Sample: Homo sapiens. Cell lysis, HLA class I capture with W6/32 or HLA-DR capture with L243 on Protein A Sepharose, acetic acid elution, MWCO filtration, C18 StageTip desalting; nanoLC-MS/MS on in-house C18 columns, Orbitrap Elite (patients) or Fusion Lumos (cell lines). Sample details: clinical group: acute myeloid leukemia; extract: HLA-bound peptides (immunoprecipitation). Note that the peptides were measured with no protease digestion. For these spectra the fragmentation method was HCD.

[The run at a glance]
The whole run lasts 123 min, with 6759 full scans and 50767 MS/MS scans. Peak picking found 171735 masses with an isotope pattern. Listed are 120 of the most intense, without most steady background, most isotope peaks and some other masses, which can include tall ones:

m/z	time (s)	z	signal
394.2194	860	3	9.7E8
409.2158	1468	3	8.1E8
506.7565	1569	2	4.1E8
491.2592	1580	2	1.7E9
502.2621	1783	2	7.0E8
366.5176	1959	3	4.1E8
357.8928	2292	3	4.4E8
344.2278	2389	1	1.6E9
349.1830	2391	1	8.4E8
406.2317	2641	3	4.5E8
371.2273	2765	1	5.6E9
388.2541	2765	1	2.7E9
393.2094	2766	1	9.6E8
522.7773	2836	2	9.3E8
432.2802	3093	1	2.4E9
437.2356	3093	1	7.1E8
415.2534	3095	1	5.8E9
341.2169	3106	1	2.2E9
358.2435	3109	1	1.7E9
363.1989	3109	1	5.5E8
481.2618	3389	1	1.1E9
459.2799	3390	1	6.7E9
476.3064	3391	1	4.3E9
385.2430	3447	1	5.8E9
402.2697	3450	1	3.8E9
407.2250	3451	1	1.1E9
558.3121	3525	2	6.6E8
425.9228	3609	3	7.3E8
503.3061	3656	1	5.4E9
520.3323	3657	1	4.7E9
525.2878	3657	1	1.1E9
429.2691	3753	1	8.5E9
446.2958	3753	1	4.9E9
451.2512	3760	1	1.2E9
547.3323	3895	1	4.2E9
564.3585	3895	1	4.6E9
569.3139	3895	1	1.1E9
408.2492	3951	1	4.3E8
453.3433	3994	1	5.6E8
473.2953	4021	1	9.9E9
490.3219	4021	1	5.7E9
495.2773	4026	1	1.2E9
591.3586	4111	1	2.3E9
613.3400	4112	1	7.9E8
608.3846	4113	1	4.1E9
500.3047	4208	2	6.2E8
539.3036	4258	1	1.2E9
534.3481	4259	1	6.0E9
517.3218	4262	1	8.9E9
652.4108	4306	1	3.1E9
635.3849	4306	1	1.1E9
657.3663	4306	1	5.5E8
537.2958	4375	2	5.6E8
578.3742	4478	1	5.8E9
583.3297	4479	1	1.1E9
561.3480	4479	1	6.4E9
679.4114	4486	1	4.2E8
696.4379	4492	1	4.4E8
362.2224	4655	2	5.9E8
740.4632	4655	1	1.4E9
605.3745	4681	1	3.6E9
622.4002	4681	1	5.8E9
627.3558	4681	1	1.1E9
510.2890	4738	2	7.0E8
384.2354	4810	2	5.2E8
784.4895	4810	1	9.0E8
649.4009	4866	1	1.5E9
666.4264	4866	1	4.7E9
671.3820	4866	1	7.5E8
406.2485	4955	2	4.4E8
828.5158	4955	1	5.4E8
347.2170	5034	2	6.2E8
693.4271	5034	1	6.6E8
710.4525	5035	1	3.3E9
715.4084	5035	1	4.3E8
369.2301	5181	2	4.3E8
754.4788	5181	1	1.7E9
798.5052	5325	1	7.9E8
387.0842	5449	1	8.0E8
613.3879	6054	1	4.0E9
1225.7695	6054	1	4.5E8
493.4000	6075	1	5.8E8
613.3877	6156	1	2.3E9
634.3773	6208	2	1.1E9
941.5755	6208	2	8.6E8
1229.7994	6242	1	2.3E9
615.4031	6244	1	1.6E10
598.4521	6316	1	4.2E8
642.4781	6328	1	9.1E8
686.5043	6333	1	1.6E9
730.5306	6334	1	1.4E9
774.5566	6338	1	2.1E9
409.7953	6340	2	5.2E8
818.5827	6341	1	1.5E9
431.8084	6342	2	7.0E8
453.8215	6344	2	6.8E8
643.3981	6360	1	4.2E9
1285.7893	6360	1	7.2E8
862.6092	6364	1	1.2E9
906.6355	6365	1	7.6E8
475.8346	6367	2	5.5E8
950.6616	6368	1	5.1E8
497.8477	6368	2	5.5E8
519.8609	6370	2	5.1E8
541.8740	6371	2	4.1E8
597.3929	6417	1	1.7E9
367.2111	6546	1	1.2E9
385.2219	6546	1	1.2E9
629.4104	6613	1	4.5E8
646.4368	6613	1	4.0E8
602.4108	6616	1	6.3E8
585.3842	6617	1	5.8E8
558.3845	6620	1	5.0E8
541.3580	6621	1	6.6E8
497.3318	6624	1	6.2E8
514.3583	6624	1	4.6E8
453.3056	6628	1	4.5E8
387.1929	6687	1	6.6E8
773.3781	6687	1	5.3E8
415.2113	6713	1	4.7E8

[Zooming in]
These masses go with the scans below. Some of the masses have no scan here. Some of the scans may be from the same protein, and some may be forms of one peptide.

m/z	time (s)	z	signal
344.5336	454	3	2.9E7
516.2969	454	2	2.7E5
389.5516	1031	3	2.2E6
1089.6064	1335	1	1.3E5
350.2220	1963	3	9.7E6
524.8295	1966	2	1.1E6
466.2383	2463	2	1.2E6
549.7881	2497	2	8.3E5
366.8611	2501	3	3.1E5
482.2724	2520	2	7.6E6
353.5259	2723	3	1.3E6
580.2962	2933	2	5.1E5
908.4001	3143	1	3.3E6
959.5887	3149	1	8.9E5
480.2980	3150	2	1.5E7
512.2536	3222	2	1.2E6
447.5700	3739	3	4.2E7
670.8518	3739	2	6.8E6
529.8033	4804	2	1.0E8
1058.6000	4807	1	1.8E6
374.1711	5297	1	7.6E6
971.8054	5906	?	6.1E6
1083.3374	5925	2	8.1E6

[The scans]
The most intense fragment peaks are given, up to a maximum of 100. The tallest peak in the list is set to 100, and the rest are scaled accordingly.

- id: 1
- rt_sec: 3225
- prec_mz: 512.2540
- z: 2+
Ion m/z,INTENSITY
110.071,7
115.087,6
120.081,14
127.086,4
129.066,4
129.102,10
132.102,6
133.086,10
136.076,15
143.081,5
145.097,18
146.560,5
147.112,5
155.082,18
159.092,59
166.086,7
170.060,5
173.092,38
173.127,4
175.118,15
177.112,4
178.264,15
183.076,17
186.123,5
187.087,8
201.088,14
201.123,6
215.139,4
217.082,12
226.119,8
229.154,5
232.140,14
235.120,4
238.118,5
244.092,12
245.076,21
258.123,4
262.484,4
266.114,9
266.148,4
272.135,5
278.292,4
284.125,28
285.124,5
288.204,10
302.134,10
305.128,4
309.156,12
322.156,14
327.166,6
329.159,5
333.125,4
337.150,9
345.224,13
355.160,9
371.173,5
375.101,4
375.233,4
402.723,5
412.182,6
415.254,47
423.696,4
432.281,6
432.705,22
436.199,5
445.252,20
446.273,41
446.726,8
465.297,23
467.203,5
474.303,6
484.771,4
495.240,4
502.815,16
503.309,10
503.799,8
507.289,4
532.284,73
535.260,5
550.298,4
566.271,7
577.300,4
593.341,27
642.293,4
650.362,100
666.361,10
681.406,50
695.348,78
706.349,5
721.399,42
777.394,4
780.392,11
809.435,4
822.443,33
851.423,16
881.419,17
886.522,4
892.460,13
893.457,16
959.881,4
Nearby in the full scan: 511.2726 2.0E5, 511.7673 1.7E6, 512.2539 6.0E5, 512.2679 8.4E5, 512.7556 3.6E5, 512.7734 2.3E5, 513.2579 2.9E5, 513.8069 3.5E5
What each peak is: 695.348 is y_6+, 532.284 is y_5+, 159.092 is immonium W, 432.705 is y_7-NH3++, 445.252 is y_4+, 881.419 is y_7+, 136.076 is immonium Y, 175.118 is y_1+, 115.087 is a_2+, 143.081 is b_2+, 329.159 is b_3+, 272.135 is y_2-NH3+
Call: AAWYSGVNR
Conf.: very strong
Probably co-isolated: EATAGFTIGR [z=2] - 201.088 is b_2+, 232.140 is y_2+, 302.134 is b_3+, 345.224 is y_3+, 446.273 is y_4+, 593.341 is y_5+, 650.362 is y_6+, 721.399 is y_7+, 822.443 is y_8+

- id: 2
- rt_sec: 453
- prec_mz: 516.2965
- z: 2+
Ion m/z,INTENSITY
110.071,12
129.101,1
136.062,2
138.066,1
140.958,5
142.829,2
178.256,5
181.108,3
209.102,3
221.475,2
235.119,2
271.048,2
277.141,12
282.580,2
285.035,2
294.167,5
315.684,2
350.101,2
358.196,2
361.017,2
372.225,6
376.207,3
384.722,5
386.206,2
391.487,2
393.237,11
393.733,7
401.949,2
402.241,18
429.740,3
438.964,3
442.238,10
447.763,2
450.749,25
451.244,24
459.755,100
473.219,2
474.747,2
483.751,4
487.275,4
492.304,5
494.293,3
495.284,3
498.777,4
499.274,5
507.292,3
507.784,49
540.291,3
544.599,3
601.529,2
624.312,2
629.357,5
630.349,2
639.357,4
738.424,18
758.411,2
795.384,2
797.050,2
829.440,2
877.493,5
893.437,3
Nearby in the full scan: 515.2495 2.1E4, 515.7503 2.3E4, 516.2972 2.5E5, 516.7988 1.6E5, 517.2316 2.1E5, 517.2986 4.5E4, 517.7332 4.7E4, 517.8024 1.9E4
What each peak is: 507.784 is parent-NH3++, 450.749 is b_7++, 738.424 is y_6+, 110.071 is immonium H, 277.141 is b_2-NH3+, 393.237 is b_3+, 442.238 is b_7-NH3++, 492.304 is b_4+, 294.167 is b_2+, 629.357 is b_5+, 384.722 is b_6-NH3++, 877.493 is y_7-NH3+, 639.357 is y_5+, 540.291 is y_4+, 507.292 is parent-H2O++, 376.207 is b_3-NH3+, 386.206 is y_3-NH3+, 447.763 is y_7++
Call: HRVVHRDL
Conf.: very strong

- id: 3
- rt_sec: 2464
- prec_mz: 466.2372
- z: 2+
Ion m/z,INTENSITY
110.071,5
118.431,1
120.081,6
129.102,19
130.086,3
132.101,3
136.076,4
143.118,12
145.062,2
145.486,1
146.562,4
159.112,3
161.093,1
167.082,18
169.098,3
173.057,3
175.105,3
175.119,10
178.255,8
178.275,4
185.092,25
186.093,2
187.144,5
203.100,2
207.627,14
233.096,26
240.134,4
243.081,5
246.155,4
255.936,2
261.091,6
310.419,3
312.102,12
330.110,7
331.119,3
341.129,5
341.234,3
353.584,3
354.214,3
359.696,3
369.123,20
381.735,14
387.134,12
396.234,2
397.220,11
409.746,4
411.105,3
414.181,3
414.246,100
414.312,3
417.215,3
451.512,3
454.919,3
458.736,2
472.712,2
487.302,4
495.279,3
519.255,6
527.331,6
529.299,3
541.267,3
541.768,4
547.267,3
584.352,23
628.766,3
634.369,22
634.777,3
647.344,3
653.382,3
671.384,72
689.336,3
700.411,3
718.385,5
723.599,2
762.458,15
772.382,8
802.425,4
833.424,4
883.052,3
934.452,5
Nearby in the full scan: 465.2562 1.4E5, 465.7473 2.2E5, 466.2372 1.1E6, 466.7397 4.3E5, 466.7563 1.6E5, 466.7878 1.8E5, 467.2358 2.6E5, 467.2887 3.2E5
What each peak is: 414.246 is y_4+, 671.384 is y_7+, 233.096 is a_2+, 584.352 is y_6+, 207.627 is y_4++, 387.134 is b_4-H2O+, 397.220 is y_4-NH3+, 175.119 is y_1+, 330.110 is b_3-H2O+, 261.091 is b_2+, 527.331 is y_5+, 243.081 is b_2-H2O+, 240.134 is internal PAA, 802.425 is y_8+, 246.155 is y_2+, 169.098 is internal PA, 396.234 is y_4-H2O+, 145.062 is internal SG
Call: EMSGLPAAR
Conf.: very strong

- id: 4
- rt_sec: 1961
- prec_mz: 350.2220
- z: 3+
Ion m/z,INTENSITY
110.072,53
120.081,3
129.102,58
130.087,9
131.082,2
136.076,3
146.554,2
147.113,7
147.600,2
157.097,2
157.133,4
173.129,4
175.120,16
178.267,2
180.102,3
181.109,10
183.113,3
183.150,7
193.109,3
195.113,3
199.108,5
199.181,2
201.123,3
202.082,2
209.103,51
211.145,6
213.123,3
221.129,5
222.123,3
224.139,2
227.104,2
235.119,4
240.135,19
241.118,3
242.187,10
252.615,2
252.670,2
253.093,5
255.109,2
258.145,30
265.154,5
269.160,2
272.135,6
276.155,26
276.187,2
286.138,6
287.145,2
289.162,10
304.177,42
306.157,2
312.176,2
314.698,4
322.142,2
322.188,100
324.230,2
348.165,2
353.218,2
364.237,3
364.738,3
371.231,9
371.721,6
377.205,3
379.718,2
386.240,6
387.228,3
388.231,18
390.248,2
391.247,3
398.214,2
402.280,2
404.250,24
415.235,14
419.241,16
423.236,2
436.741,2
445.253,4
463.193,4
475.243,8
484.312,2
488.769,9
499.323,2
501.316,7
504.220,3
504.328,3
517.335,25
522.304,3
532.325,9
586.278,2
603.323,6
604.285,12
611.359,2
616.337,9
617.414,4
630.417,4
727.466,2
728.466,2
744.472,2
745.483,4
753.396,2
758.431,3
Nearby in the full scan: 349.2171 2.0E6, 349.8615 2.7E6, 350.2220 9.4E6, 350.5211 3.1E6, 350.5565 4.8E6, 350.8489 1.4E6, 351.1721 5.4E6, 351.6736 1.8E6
What each peak is: 322.188 is b_3+, 129.102 is y_1-H2O+, 110.072 is immonium H, 209.103 is b_2+, 304.177 is b_3-H2O+, 258.145 is y_2-H2O+, 276.155 is y_2+, 517.335 is y_4+, 404.250 is y_3+, 419.241 is b_4+, 181.109 is a_2+, 242.187 is internal IK, 371.231 is internal IKE, 130.087 is y_1-NH3+, 532.325 is b_5+, 147.113 is y_1+, 183.150 is internal IP-CO, 211.145 is internal IP, 386.240 is y_3-H2O+, 630.417 is y_5+, 387.228 is y_3-NH3+, 364.237 is y_6++, 504.328 is a_5+, 391.247 is a_4+, 324.230 is internal IPI, 727.466 is y_6+, 353.218 is internal IKE-H2O, 484.312 is internal IIKE, 499.323 is y_4-H2O+
Call: HAIPIIKEK
Conf.: very strong

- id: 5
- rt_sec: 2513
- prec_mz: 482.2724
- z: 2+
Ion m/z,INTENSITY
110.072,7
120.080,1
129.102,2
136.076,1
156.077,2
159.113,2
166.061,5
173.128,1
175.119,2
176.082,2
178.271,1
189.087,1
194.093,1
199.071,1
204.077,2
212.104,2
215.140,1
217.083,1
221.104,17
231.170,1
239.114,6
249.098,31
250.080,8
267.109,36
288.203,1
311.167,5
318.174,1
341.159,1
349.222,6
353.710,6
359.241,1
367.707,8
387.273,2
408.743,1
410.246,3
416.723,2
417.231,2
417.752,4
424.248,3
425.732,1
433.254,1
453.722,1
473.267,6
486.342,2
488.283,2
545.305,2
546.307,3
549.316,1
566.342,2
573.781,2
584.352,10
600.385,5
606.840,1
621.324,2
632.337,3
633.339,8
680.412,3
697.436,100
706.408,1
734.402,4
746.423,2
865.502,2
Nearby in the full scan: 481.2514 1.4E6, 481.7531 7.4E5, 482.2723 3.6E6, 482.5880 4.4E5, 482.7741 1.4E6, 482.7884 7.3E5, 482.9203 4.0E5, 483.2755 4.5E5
What each peak is: 697.436 is y_6+, 267.109 is b_2+, 249.098 is b_2-H2O+, 110.072 is immonium H, 239.114 is a_2+, 473.267 is parent-H2O++, 349.222 is y_6++, 600.385 is y_5+, 417.752 is y_7++, 680.412 is y_6-NH3+, 212.104 is internal PN, 416.723 is b_7++, 566.342 is internal PNVVR, 486.342 is y_4+, 387.273 is y_3+, 288.203 is y_2+
Call: EHPNVVRL
Conf.: very strong

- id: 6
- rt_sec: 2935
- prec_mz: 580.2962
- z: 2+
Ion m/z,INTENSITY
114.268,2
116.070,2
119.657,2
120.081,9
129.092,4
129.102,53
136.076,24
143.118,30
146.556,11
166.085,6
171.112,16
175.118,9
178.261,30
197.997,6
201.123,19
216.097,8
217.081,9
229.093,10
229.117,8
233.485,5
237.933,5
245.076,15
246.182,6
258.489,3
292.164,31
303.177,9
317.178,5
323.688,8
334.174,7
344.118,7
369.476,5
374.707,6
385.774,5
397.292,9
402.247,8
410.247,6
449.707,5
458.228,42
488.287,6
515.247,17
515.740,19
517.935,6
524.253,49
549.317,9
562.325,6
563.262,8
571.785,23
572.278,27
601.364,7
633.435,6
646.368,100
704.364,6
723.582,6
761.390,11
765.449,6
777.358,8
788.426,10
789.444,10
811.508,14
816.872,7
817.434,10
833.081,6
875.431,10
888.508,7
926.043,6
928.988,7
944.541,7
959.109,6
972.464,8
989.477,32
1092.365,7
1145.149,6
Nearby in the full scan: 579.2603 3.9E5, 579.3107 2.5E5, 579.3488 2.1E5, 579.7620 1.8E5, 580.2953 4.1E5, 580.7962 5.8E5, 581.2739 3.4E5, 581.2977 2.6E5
What each peak is: 646.368 is y_5+, 989.477 is y_8+, 143.118 is a_2+, 571.785 is parent-NH3++, 171.112 is b_2+, 761.390 is y_6+, 875.431 is y_7+, 175.118 is y_1+, 303.177 is y_2+, 120.081 is immonium F, 549.317 is y_4+, 402.247 is y_3+, 972.464 is y_8-NH3+, 323.688 is y_5++, 344.118 is internal NND
Call: AVNNDPFVQR
Conf.: very strong

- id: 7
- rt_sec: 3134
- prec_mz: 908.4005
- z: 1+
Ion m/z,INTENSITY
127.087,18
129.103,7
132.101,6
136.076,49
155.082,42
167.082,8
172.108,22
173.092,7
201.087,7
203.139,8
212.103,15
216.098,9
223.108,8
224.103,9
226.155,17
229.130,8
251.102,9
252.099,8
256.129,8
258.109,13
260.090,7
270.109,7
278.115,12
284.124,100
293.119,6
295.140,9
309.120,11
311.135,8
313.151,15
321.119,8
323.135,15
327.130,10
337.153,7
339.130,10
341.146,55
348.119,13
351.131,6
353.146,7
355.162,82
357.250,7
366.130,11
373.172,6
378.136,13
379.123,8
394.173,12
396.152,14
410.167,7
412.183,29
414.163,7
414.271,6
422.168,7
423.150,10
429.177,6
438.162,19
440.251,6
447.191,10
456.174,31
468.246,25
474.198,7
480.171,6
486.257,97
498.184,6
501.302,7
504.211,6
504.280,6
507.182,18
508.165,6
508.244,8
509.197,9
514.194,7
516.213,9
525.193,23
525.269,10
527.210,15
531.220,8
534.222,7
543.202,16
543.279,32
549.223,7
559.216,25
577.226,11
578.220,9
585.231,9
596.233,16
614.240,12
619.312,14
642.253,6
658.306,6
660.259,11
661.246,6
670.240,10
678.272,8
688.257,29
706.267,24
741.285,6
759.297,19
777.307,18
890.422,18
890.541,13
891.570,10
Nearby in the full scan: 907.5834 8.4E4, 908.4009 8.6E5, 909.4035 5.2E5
What each peak is: 284.124 is internal PGE, 486.257 is y_5+, 355.162 is internal PGEA, 341.146 is internal GPGE, 136.076 is immonium Y, 543.279 is y_6+, 688.257 is b_7-H2O+, 468.246 is y_5-H2O+, 559.216 is b_6-H2O+, 706.267 is b_7+, 759.297 is b_8-H2O+, 777.307 is b_8+, 212.103 is internal GPG, 258.109 is internal GEA, 366.130 is b_3+, 577.226 is b_6+, 327.130 is internal DGPG, 423.150 is b_4+, 525.269 is y_6-H2O+, 251.102 is b_2+, 203.139 is y_2+, 678.272 is a_7+, 223.108 is a_2+, 260.090 is internal SDG, 270.109 is internal DGP, 132.101 is y_1+, 658.306 is y_7+
Call: YSDGPGEAL
Conf.: very strong

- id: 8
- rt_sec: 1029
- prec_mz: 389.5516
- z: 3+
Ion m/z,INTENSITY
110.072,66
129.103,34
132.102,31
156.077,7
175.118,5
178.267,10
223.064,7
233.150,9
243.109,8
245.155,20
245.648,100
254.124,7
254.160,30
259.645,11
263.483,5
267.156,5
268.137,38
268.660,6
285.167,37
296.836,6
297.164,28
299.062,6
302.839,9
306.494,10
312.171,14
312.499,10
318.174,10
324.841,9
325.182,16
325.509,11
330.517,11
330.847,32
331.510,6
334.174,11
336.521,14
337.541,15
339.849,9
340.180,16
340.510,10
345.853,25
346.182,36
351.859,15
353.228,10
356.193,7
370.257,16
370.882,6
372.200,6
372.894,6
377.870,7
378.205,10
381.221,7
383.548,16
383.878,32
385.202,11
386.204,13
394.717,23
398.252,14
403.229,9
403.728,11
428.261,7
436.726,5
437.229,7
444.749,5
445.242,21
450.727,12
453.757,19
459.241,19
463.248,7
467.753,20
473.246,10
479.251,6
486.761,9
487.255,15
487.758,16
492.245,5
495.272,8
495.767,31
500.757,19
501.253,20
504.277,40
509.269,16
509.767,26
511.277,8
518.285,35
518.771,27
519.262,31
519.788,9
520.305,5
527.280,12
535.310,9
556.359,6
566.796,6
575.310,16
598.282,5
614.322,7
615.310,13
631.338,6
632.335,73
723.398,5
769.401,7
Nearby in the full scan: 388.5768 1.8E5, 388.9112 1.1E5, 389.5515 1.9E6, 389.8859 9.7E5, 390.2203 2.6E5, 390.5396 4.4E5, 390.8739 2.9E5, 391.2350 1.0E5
What each peak is: 632.335 is y_5+, 110.072 is immonium H, 268.137 is b_2-NH3+, 285.167 is b_2+, 383.878 is parent-NH3+++, 132.102 is y_1+, 509.767 is b_8-NH3++, 394.717 is b_6-NH3++, 467.753 is b_7++, 459.241 is b_7-NH3++, 509.269 is b_8-H2O++, 370.257 is a_3+, 325.182 is b_5++, 383.548 is parent-H2O+++, 398.252 is b_3+, 615.310 is y_5-NH3+, 259.645 is b_4-NH3++, 385.202 is y_6++, 519.788 is y_8++, 403.229 is b_6++, 233.150 is y_2+, 535.310 is b_4+, 511.277 is y_8-NH3++, 769.401 is y_6+, 614.322 is y_5-H2O+, 381.221 is b_3-NH3+, 631.338 is b_5-H2O+, 267.156 is b_2-H2O+
Call: QRIHNRETL
Conf.: very strong

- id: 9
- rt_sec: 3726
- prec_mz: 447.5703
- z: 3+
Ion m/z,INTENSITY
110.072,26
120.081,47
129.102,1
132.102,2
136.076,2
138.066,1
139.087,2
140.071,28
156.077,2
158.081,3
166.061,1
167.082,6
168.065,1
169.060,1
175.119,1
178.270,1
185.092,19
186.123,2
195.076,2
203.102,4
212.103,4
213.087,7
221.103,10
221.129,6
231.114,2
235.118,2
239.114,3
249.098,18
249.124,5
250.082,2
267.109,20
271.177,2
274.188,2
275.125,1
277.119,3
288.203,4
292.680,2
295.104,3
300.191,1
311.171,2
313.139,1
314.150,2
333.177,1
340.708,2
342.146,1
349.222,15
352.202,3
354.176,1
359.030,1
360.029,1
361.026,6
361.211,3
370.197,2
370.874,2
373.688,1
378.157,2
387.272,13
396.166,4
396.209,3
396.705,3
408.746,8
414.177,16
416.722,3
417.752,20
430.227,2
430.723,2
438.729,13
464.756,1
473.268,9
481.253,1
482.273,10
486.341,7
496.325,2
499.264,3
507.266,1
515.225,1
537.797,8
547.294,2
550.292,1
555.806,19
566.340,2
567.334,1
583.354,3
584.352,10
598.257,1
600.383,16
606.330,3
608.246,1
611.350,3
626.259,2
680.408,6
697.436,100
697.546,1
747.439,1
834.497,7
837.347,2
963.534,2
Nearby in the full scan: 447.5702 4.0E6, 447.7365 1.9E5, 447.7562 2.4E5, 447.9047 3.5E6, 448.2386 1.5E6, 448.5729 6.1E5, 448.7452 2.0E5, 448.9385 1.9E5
Relative to scan 5, the neutral mass is about 377.16 Da heavier. The peaks in common include scan 5's y_2+, y_3+, y_4+, y_5+, y_6+, y_6++ and y_7++.
What each peak is: 697.436 is y_6+, 120.081 is immonium F, 110.072 is immonium H, 267.109 is internal EH, 417.752 is y_7++, 555.806 is y_9++, 249.098 is internal EH-H2O, 414.177 is internal FEH, 600.383 is y_5+, 349.222 is y_6++, 387.272 is y_3+, 482.273 is y_8++, 473.268 is y_8-H2O++, 834.497 is y_7+, 486.341 is y_4+, 213.087 is b_2-H2O+, 221.129 is internal TF-CO, 680.408 is y_6-NH3+, 249.124 is internal TF, 288.203 is y_2+, 396.166 is internal FEH-H2O, 212.103 is internal PN, 203.102 is a_2+, 606.330 is y_10++, 277.119 is internal FE, 583.354 is y_5-NH3+, 239.114 is internal EH-CO, 626.259 is b_5-H2O+, 566.340 is internal PNVVR, 311.171 is internal PNV, 235.118 is internal HP, 547.294 is y_9-NH3++, 271.177 is y_2-NH3+, 340.708 is y_6-NH3++, 231.114 is internal TF-H2O, 837.347 is b_7-H2O+, 370.874 is y_9+++, 132.102 is y_1+, 963.534 is y_8+, 515.225 is internal TFEH
Call: ETFEHPNVVRL
Conf.: very strong

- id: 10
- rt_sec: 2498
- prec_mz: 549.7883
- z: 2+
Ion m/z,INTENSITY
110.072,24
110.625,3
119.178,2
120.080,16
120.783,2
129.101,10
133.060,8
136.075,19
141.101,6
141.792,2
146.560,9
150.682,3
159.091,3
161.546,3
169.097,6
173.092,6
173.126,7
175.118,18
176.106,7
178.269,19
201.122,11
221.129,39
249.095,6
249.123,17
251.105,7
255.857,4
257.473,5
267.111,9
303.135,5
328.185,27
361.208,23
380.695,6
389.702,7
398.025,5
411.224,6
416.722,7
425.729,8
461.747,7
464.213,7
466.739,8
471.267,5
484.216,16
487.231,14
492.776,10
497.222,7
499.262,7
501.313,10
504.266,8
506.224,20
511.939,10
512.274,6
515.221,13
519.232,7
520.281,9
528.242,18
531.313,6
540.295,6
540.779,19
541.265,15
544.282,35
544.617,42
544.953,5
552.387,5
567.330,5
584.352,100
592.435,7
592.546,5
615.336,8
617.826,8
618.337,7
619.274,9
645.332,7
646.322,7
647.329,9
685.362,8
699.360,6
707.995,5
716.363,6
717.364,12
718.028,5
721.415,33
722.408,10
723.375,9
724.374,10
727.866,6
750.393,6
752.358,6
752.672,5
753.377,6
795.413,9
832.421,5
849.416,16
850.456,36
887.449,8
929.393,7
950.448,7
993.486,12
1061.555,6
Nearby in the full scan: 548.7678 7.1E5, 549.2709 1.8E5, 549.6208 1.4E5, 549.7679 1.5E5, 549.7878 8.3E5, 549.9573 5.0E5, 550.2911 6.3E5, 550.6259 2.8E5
What each peak is: 584.352 is y_5+, 221.129 is a_2+, 850.456 is y_7+, 721.415 is y_6+, 110.072 is immonium H, 361.208 is y_6++, 540.779 is parent-H2O++, 175.118 is y_1+, 249.123 is b_2+, 120.080 is immonium F, 541.265 is parent-NH3++, 487.231 is a_4+, 515.221 is b_4+, 425.729 is y_7++, 416.722 is y_7-H2O++, 497.222 is b_4-H2O+, 499.262 is y_8++, 567.330 is y_5-NH3+
Call: TFEHPNVVR
Conf.: very strong

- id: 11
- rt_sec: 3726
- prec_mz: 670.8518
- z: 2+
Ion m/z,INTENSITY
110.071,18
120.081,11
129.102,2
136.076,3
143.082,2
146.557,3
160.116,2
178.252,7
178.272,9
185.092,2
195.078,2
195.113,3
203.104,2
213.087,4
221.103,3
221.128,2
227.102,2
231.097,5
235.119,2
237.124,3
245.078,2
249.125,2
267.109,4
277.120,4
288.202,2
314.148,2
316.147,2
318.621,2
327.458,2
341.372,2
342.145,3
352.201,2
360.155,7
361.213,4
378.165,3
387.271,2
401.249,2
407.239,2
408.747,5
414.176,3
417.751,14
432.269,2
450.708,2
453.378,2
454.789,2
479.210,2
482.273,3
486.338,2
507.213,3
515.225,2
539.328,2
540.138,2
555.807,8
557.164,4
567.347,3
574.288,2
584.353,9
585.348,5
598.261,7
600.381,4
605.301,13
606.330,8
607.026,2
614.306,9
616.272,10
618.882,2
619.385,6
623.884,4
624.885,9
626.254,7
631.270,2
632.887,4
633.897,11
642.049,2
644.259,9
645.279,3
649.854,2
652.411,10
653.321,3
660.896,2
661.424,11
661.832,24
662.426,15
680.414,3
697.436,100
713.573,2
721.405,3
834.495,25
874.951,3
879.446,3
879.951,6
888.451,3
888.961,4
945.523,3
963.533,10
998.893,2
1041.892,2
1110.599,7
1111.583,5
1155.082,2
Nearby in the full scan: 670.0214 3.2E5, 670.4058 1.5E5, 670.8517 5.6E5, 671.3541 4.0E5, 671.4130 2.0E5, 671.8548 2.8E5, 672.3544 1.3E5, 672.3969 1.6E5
The same neutral mass as scan 9, in a different charge state and at about the same time. Recurring here: scan 9's y_5+, y_6+, y_7+, y_7++, y_8+, y_8++, y_9++ and y_10++.
What each peak is: 697.436 is y_6+, 834.495 is y_7+, 110.071 is immonium H, 417.751 is y_7++, 605.301 is b_10++, 120.081 is immonium F, 616.272 is a_5+, 963.533 is y_8+, 644.259 is b_5+, 555.807 is y_9++, 606.330 is y_10++, 626.254 is b_5-H2O+, 360.155 is b_3-H2O+, 1110.599 is y_9+, 231.097 is b_2+, 213.087 is b_2-H2O+, 267.109 is internal EH, 600.381 is y_5+, 277.120 is internal FE, 414.176 is internal FEH, 378.165 is b_3+, 482.273 is y_8++, 680.414 is y_6-NH3+, 507.213 is b_4+, 945.523 is y_8-H2O+, 249.125 is internal TF, 288.202 is y_2+, 387.271 is y_3+, 203.104 is a_2+, 235.119 is internal HP, 221.128 is internal TF-CO, 479.210 is a_4+, 486.338 is y_4+, 515.225 is internal TFEH
Call: ETFEHPNVVRL
Conf.: very strong

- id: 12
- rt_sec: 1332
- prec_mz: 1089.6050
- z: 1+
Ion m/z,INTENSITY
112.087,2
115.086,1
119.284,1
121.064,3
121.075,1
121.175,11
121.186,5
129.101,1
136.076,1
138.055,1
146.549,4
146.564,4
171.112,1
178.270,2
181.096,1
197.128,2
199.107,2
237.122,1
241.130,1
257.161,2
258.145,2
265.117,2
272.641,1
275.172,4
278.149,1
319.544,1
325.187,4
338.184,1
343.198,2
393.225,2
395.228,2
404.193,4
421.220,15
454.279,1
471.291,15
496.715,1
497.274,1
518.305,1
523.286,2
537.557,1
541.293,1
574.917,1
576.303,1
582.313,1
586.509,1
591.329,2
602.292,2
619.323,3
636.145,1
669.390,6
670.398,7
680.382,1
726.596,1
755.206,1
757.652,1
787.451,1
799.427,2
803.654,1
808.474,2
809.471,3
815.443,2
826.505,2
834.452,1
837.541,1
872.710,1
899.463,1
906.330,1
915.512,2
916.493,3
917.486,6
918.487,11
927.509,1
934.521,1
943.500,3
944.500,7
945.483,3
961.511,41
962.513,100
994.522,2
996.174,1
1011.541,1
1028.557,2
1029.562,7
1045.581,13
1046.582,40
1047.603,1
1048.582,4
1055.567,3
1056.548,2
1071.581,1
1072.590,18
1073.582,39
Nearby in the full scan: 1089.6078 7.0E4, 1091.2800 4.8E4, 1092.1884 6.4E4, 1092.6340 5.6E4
What each peak is: 1072.590 is parent-NH3+, 471.291 is y_4+, 421.220 is b_3+, 669.390 is y_6+, 275.172 is y_2+, 943.500 is b_8+, 619.323 is b_5+, 815.443 is b_7+, 265.117 is b_2+, 257.161 is y_2-H2O+, 393.225 is a_3+, 112.087 is immonium R-NH3, 602.292 is b_5-NH3+, 591.329 is a_5+, 808.474 is y_7-NH3+, 1071.581 is parent-H2O+, 787.451 is a_7+, 129.101 is y_1-H2O+, 136.076 is immonium Y, 237.122 is a_2+
Call: YTRPTPVQK
Conf.: strong

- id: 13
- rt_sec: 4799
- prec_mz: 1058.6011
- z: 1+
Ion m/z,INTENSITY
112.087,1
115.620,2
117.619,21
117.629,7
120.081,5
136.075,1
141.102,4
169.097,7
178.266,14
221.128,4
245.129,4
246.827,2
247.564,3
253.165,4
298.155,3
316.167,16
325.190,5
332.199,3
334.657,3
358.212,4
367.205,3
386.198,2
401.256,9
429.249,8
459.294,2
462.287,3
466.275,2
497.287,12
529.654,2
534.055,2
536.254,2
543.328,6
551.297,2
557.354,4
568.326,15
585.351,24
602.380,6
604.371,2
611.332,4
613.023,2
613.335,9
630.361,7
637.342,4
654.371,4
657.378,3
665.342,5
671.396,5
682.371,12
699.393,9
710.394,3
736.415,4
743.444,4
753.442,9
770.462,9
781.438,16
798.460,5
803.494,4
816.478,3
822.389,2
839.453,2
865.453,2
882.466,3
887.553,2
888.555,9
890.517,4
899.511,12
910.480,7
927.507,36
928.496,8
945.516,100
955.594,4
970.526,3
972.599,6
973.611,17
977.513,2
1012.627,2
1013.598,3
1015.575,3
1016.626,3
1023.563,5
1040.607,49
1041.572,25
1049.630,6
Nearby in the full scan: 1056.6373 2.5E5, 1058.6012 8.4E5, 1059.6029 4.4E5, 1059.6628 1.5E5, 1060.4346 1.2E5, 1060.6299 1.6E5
What each peak is: 927.507 is b_8+, 1041.572 is parent-NH3+, 585.351 is b_5+, 316.167 is b_3+, 781.438 is b_7-NH3+, 568.326 is b_5-NH3+, 682.371 is b_6-NH3+, 899.511 is a_8+, 699.393 is b_6+, 401.256 is a_4+, 613.335 is y_5-NH3+, 429.249 is b_4+, 630.361 is y_5+, 169.097 is b_2+, 910.480 is b_8-NH3+, 798.460 is b_7+, 671.396 is a_6+, 120.081 is immonium F, 743.444 is y_6+, 358.212 is internal PFL, 890.517 is y_7+, 245.129 is internal PF, 557.354 is a_5+, 141.102 is a_2+, 970.526 is y_8-NH3+, 112.087 is immonium R-NH3
Call: APFLRNVEL
Conf.: very strong

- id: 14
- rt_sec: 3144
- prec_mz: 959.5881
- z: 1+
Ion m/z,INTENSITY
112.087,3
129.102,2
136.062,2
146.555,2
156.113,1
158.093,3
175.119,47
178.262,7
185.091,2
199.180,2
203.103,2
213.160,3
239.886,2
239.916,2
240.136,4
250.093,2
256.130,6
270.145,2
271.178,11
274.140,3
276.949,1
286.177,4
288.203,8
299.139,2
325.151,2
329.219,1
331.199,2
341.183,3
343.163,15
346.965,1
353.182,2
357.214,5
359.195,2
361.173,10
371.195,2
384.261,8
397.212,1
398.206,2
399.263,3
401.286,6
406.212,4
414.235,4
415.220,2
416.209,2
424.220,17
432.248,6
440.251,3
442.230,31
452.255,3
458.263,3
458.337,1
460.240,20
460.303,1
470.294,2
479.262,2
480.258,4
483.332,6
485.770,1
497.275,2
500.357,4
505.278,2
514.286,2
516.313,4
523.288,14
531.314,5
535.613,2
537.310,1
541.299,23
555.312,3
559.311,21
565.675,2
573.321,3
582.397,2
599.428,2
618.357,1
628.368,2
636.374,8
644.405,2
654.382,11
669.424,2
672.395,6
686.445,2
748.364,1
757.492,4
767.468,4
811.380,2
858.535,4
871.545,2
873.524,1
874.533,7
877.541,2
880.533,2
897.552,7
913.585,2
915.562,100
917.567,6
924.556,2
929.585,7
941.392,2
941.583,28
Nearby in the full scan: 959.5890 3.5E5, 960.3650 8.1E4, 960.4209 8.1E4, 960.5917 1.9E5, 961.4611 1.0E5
What each peak is: 175.119 is y_1+, 442.230 is b_5-H2O+, 941.583 is parent-H2O+, 541.299 is b_6-H2O+, 559.311 is b_6+, 460.240 is b_5+, 343.163 is b_4-H2O+, 654.382 is b_7-H2O+, 361.173 is b_4+, 288.203 is y_2+, 672.395 is b_7+, 483.332 is y_4-NH3+, 432.248 is a_5+, 401.286 is y_3+, 357.214 is internal ASVV, 531.314 is a_6+, 757.492 is y_7+, 500.357 is y_4+, 858.535 is y_8+, 286.177 is internal SVV, 767.468 is b_8-H2O+, 399.263 is internal SVVI, 274.140 is b_3+, 213.160 is internal VI, 112.087 is immonium R-NH3, 359.195 is internal TASV, 203.103 is b_2+, 599.428 is y_5+, 669.424 is y_6-NH3+, 582.397 is y_5-NH3+
Call: TTASVVIIR
Conf.: very strong

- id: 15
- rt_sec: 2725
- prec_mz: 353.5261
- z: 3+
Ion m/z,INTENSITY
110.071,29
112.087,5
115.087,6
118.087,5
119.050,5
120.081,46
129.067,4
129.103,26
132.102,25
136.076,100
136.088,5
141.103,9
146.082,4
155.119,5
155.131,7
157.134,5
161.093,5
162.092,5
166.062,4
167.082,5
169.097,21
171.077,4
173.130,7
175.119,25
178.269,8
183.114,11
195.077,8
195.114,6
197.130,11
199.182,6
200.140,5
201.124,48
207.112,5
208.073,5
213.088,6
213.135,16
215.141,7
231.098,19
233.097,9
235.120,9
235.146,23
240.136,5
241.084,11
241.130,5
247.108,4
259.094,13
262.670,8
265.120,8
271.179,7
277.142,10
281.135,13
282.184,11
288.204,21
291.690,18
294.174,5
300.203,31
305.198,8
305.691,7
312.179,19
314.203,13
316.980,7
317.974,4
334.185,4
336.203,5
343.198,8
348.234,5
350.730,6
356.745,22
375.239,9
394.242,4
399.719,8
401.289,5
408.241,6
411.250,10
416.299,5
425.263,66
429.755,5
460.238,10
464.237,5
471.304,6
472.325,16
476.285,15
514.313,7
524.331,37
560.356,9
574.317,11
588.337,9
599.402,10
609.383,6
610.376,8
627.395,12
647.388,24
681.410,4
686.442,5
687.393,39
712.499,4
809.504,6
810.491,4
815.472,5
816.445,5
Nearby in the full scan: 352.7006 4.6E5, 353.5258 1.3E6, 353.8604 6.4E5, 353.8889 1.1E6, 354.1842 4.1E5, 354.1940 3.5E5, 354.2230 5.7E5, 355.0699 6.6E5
What each peak is: 136.076 is immonium Y, 425.263 is y_3+, 687.393 is y_5+, 524.331 is y_4+, 110.071 is immonium H, 132.102 is y_1+, 288.204 is y_2+, 213.135 is y_3++, 262.670 is y_4++, 399.719 is y_6-H2O++, 215.141 is a_2+, 271.179 is y_2-NH3+, 464.237 is b_7++, 112.087 is immonium R-NH3, 816.445 is y_6+
Call: IEEYVHRI
Conf.: very strong

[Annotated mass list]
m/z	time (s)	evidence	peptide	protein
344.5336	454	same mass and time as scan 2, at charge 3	HRVVHRDL	CDK6
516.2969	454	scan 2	HRVVHRDL	CDK6
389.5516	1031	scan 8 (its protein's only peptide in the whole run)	QRIHNRETL	ZNF527 (rests on one peptide)
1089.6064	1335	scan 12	YTRPTPVQK	DDX3X (or a close relative)
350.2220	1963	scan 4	HAIPIIKEK	DDX3X
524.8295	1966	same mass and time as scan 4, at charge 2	HAIPIIKEK	DDX3X
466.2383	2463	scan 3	EMSGLPAAR	FAR1
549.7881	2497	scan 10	TFEHPNVVR	CDK6
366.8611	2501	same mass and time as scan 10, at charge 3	TFEHPNVVR	CDK6
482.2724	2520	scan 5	EHPNVVRL	CDK6 (or a close relative)
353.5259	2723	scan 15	IEEYVHRI	DDX3X (or a close relative)
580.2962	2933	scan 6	AVNNDPFVQR	CNOT1
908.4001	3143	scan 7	YSDGPGEAL	DDX3X
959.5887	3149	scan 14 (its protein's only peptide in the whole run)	TTASVVIIR	PPM1D (rests on one peptide)
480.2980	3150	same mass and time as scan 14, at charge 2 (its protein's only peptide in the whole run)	TTASVVIIR	PPM1D (rests on one peptide)
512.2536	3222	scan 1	AAWYSGVNR	FAR1
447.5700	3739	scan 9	ETFEHPNVVRL	CDK6
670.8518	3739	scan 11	ETFEHPNVVRL	CDK6
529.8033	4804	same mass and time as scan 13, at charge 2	APFLRNVEL	CNOT1
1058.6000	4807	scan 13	APFLRNVEL	CNOT1
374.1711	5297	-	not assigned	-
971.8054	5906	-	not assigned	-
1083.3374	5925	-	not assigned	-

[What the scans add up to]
- Scans 1 and 3: 2 peptides of Fatty acyl-CoA reductase 1 (FAR1, Q8WVX9). These scans cover residues 288-296 and 449-457 of its 515 residues.
- Scans 2, 5, 9, 10 and 11: 4 peptides of Cyclin-dependent kinase 6 (CDK6, Q00534). These scans cover residues 69-79 and 139-146 of its 326 residues. 1 of the peptides could also come from a close relative.
- Scans 4, 7, 12 and 15: 4 peptides of ATP-dependent RNA helicase DDX3X (DDX3X, O00571). These scans cover residues 200-217, 243-251 and 522-529 of its 662 residues. 2 of the peptides could also come from a close relative.
- Scans 6 and 13: 2 peptides of CCR4-NOT transcription complex subunit 1 (CNOT1, A5YKK6). These scans cover residues 798-807 and 2076-2084 of its 2376 residues.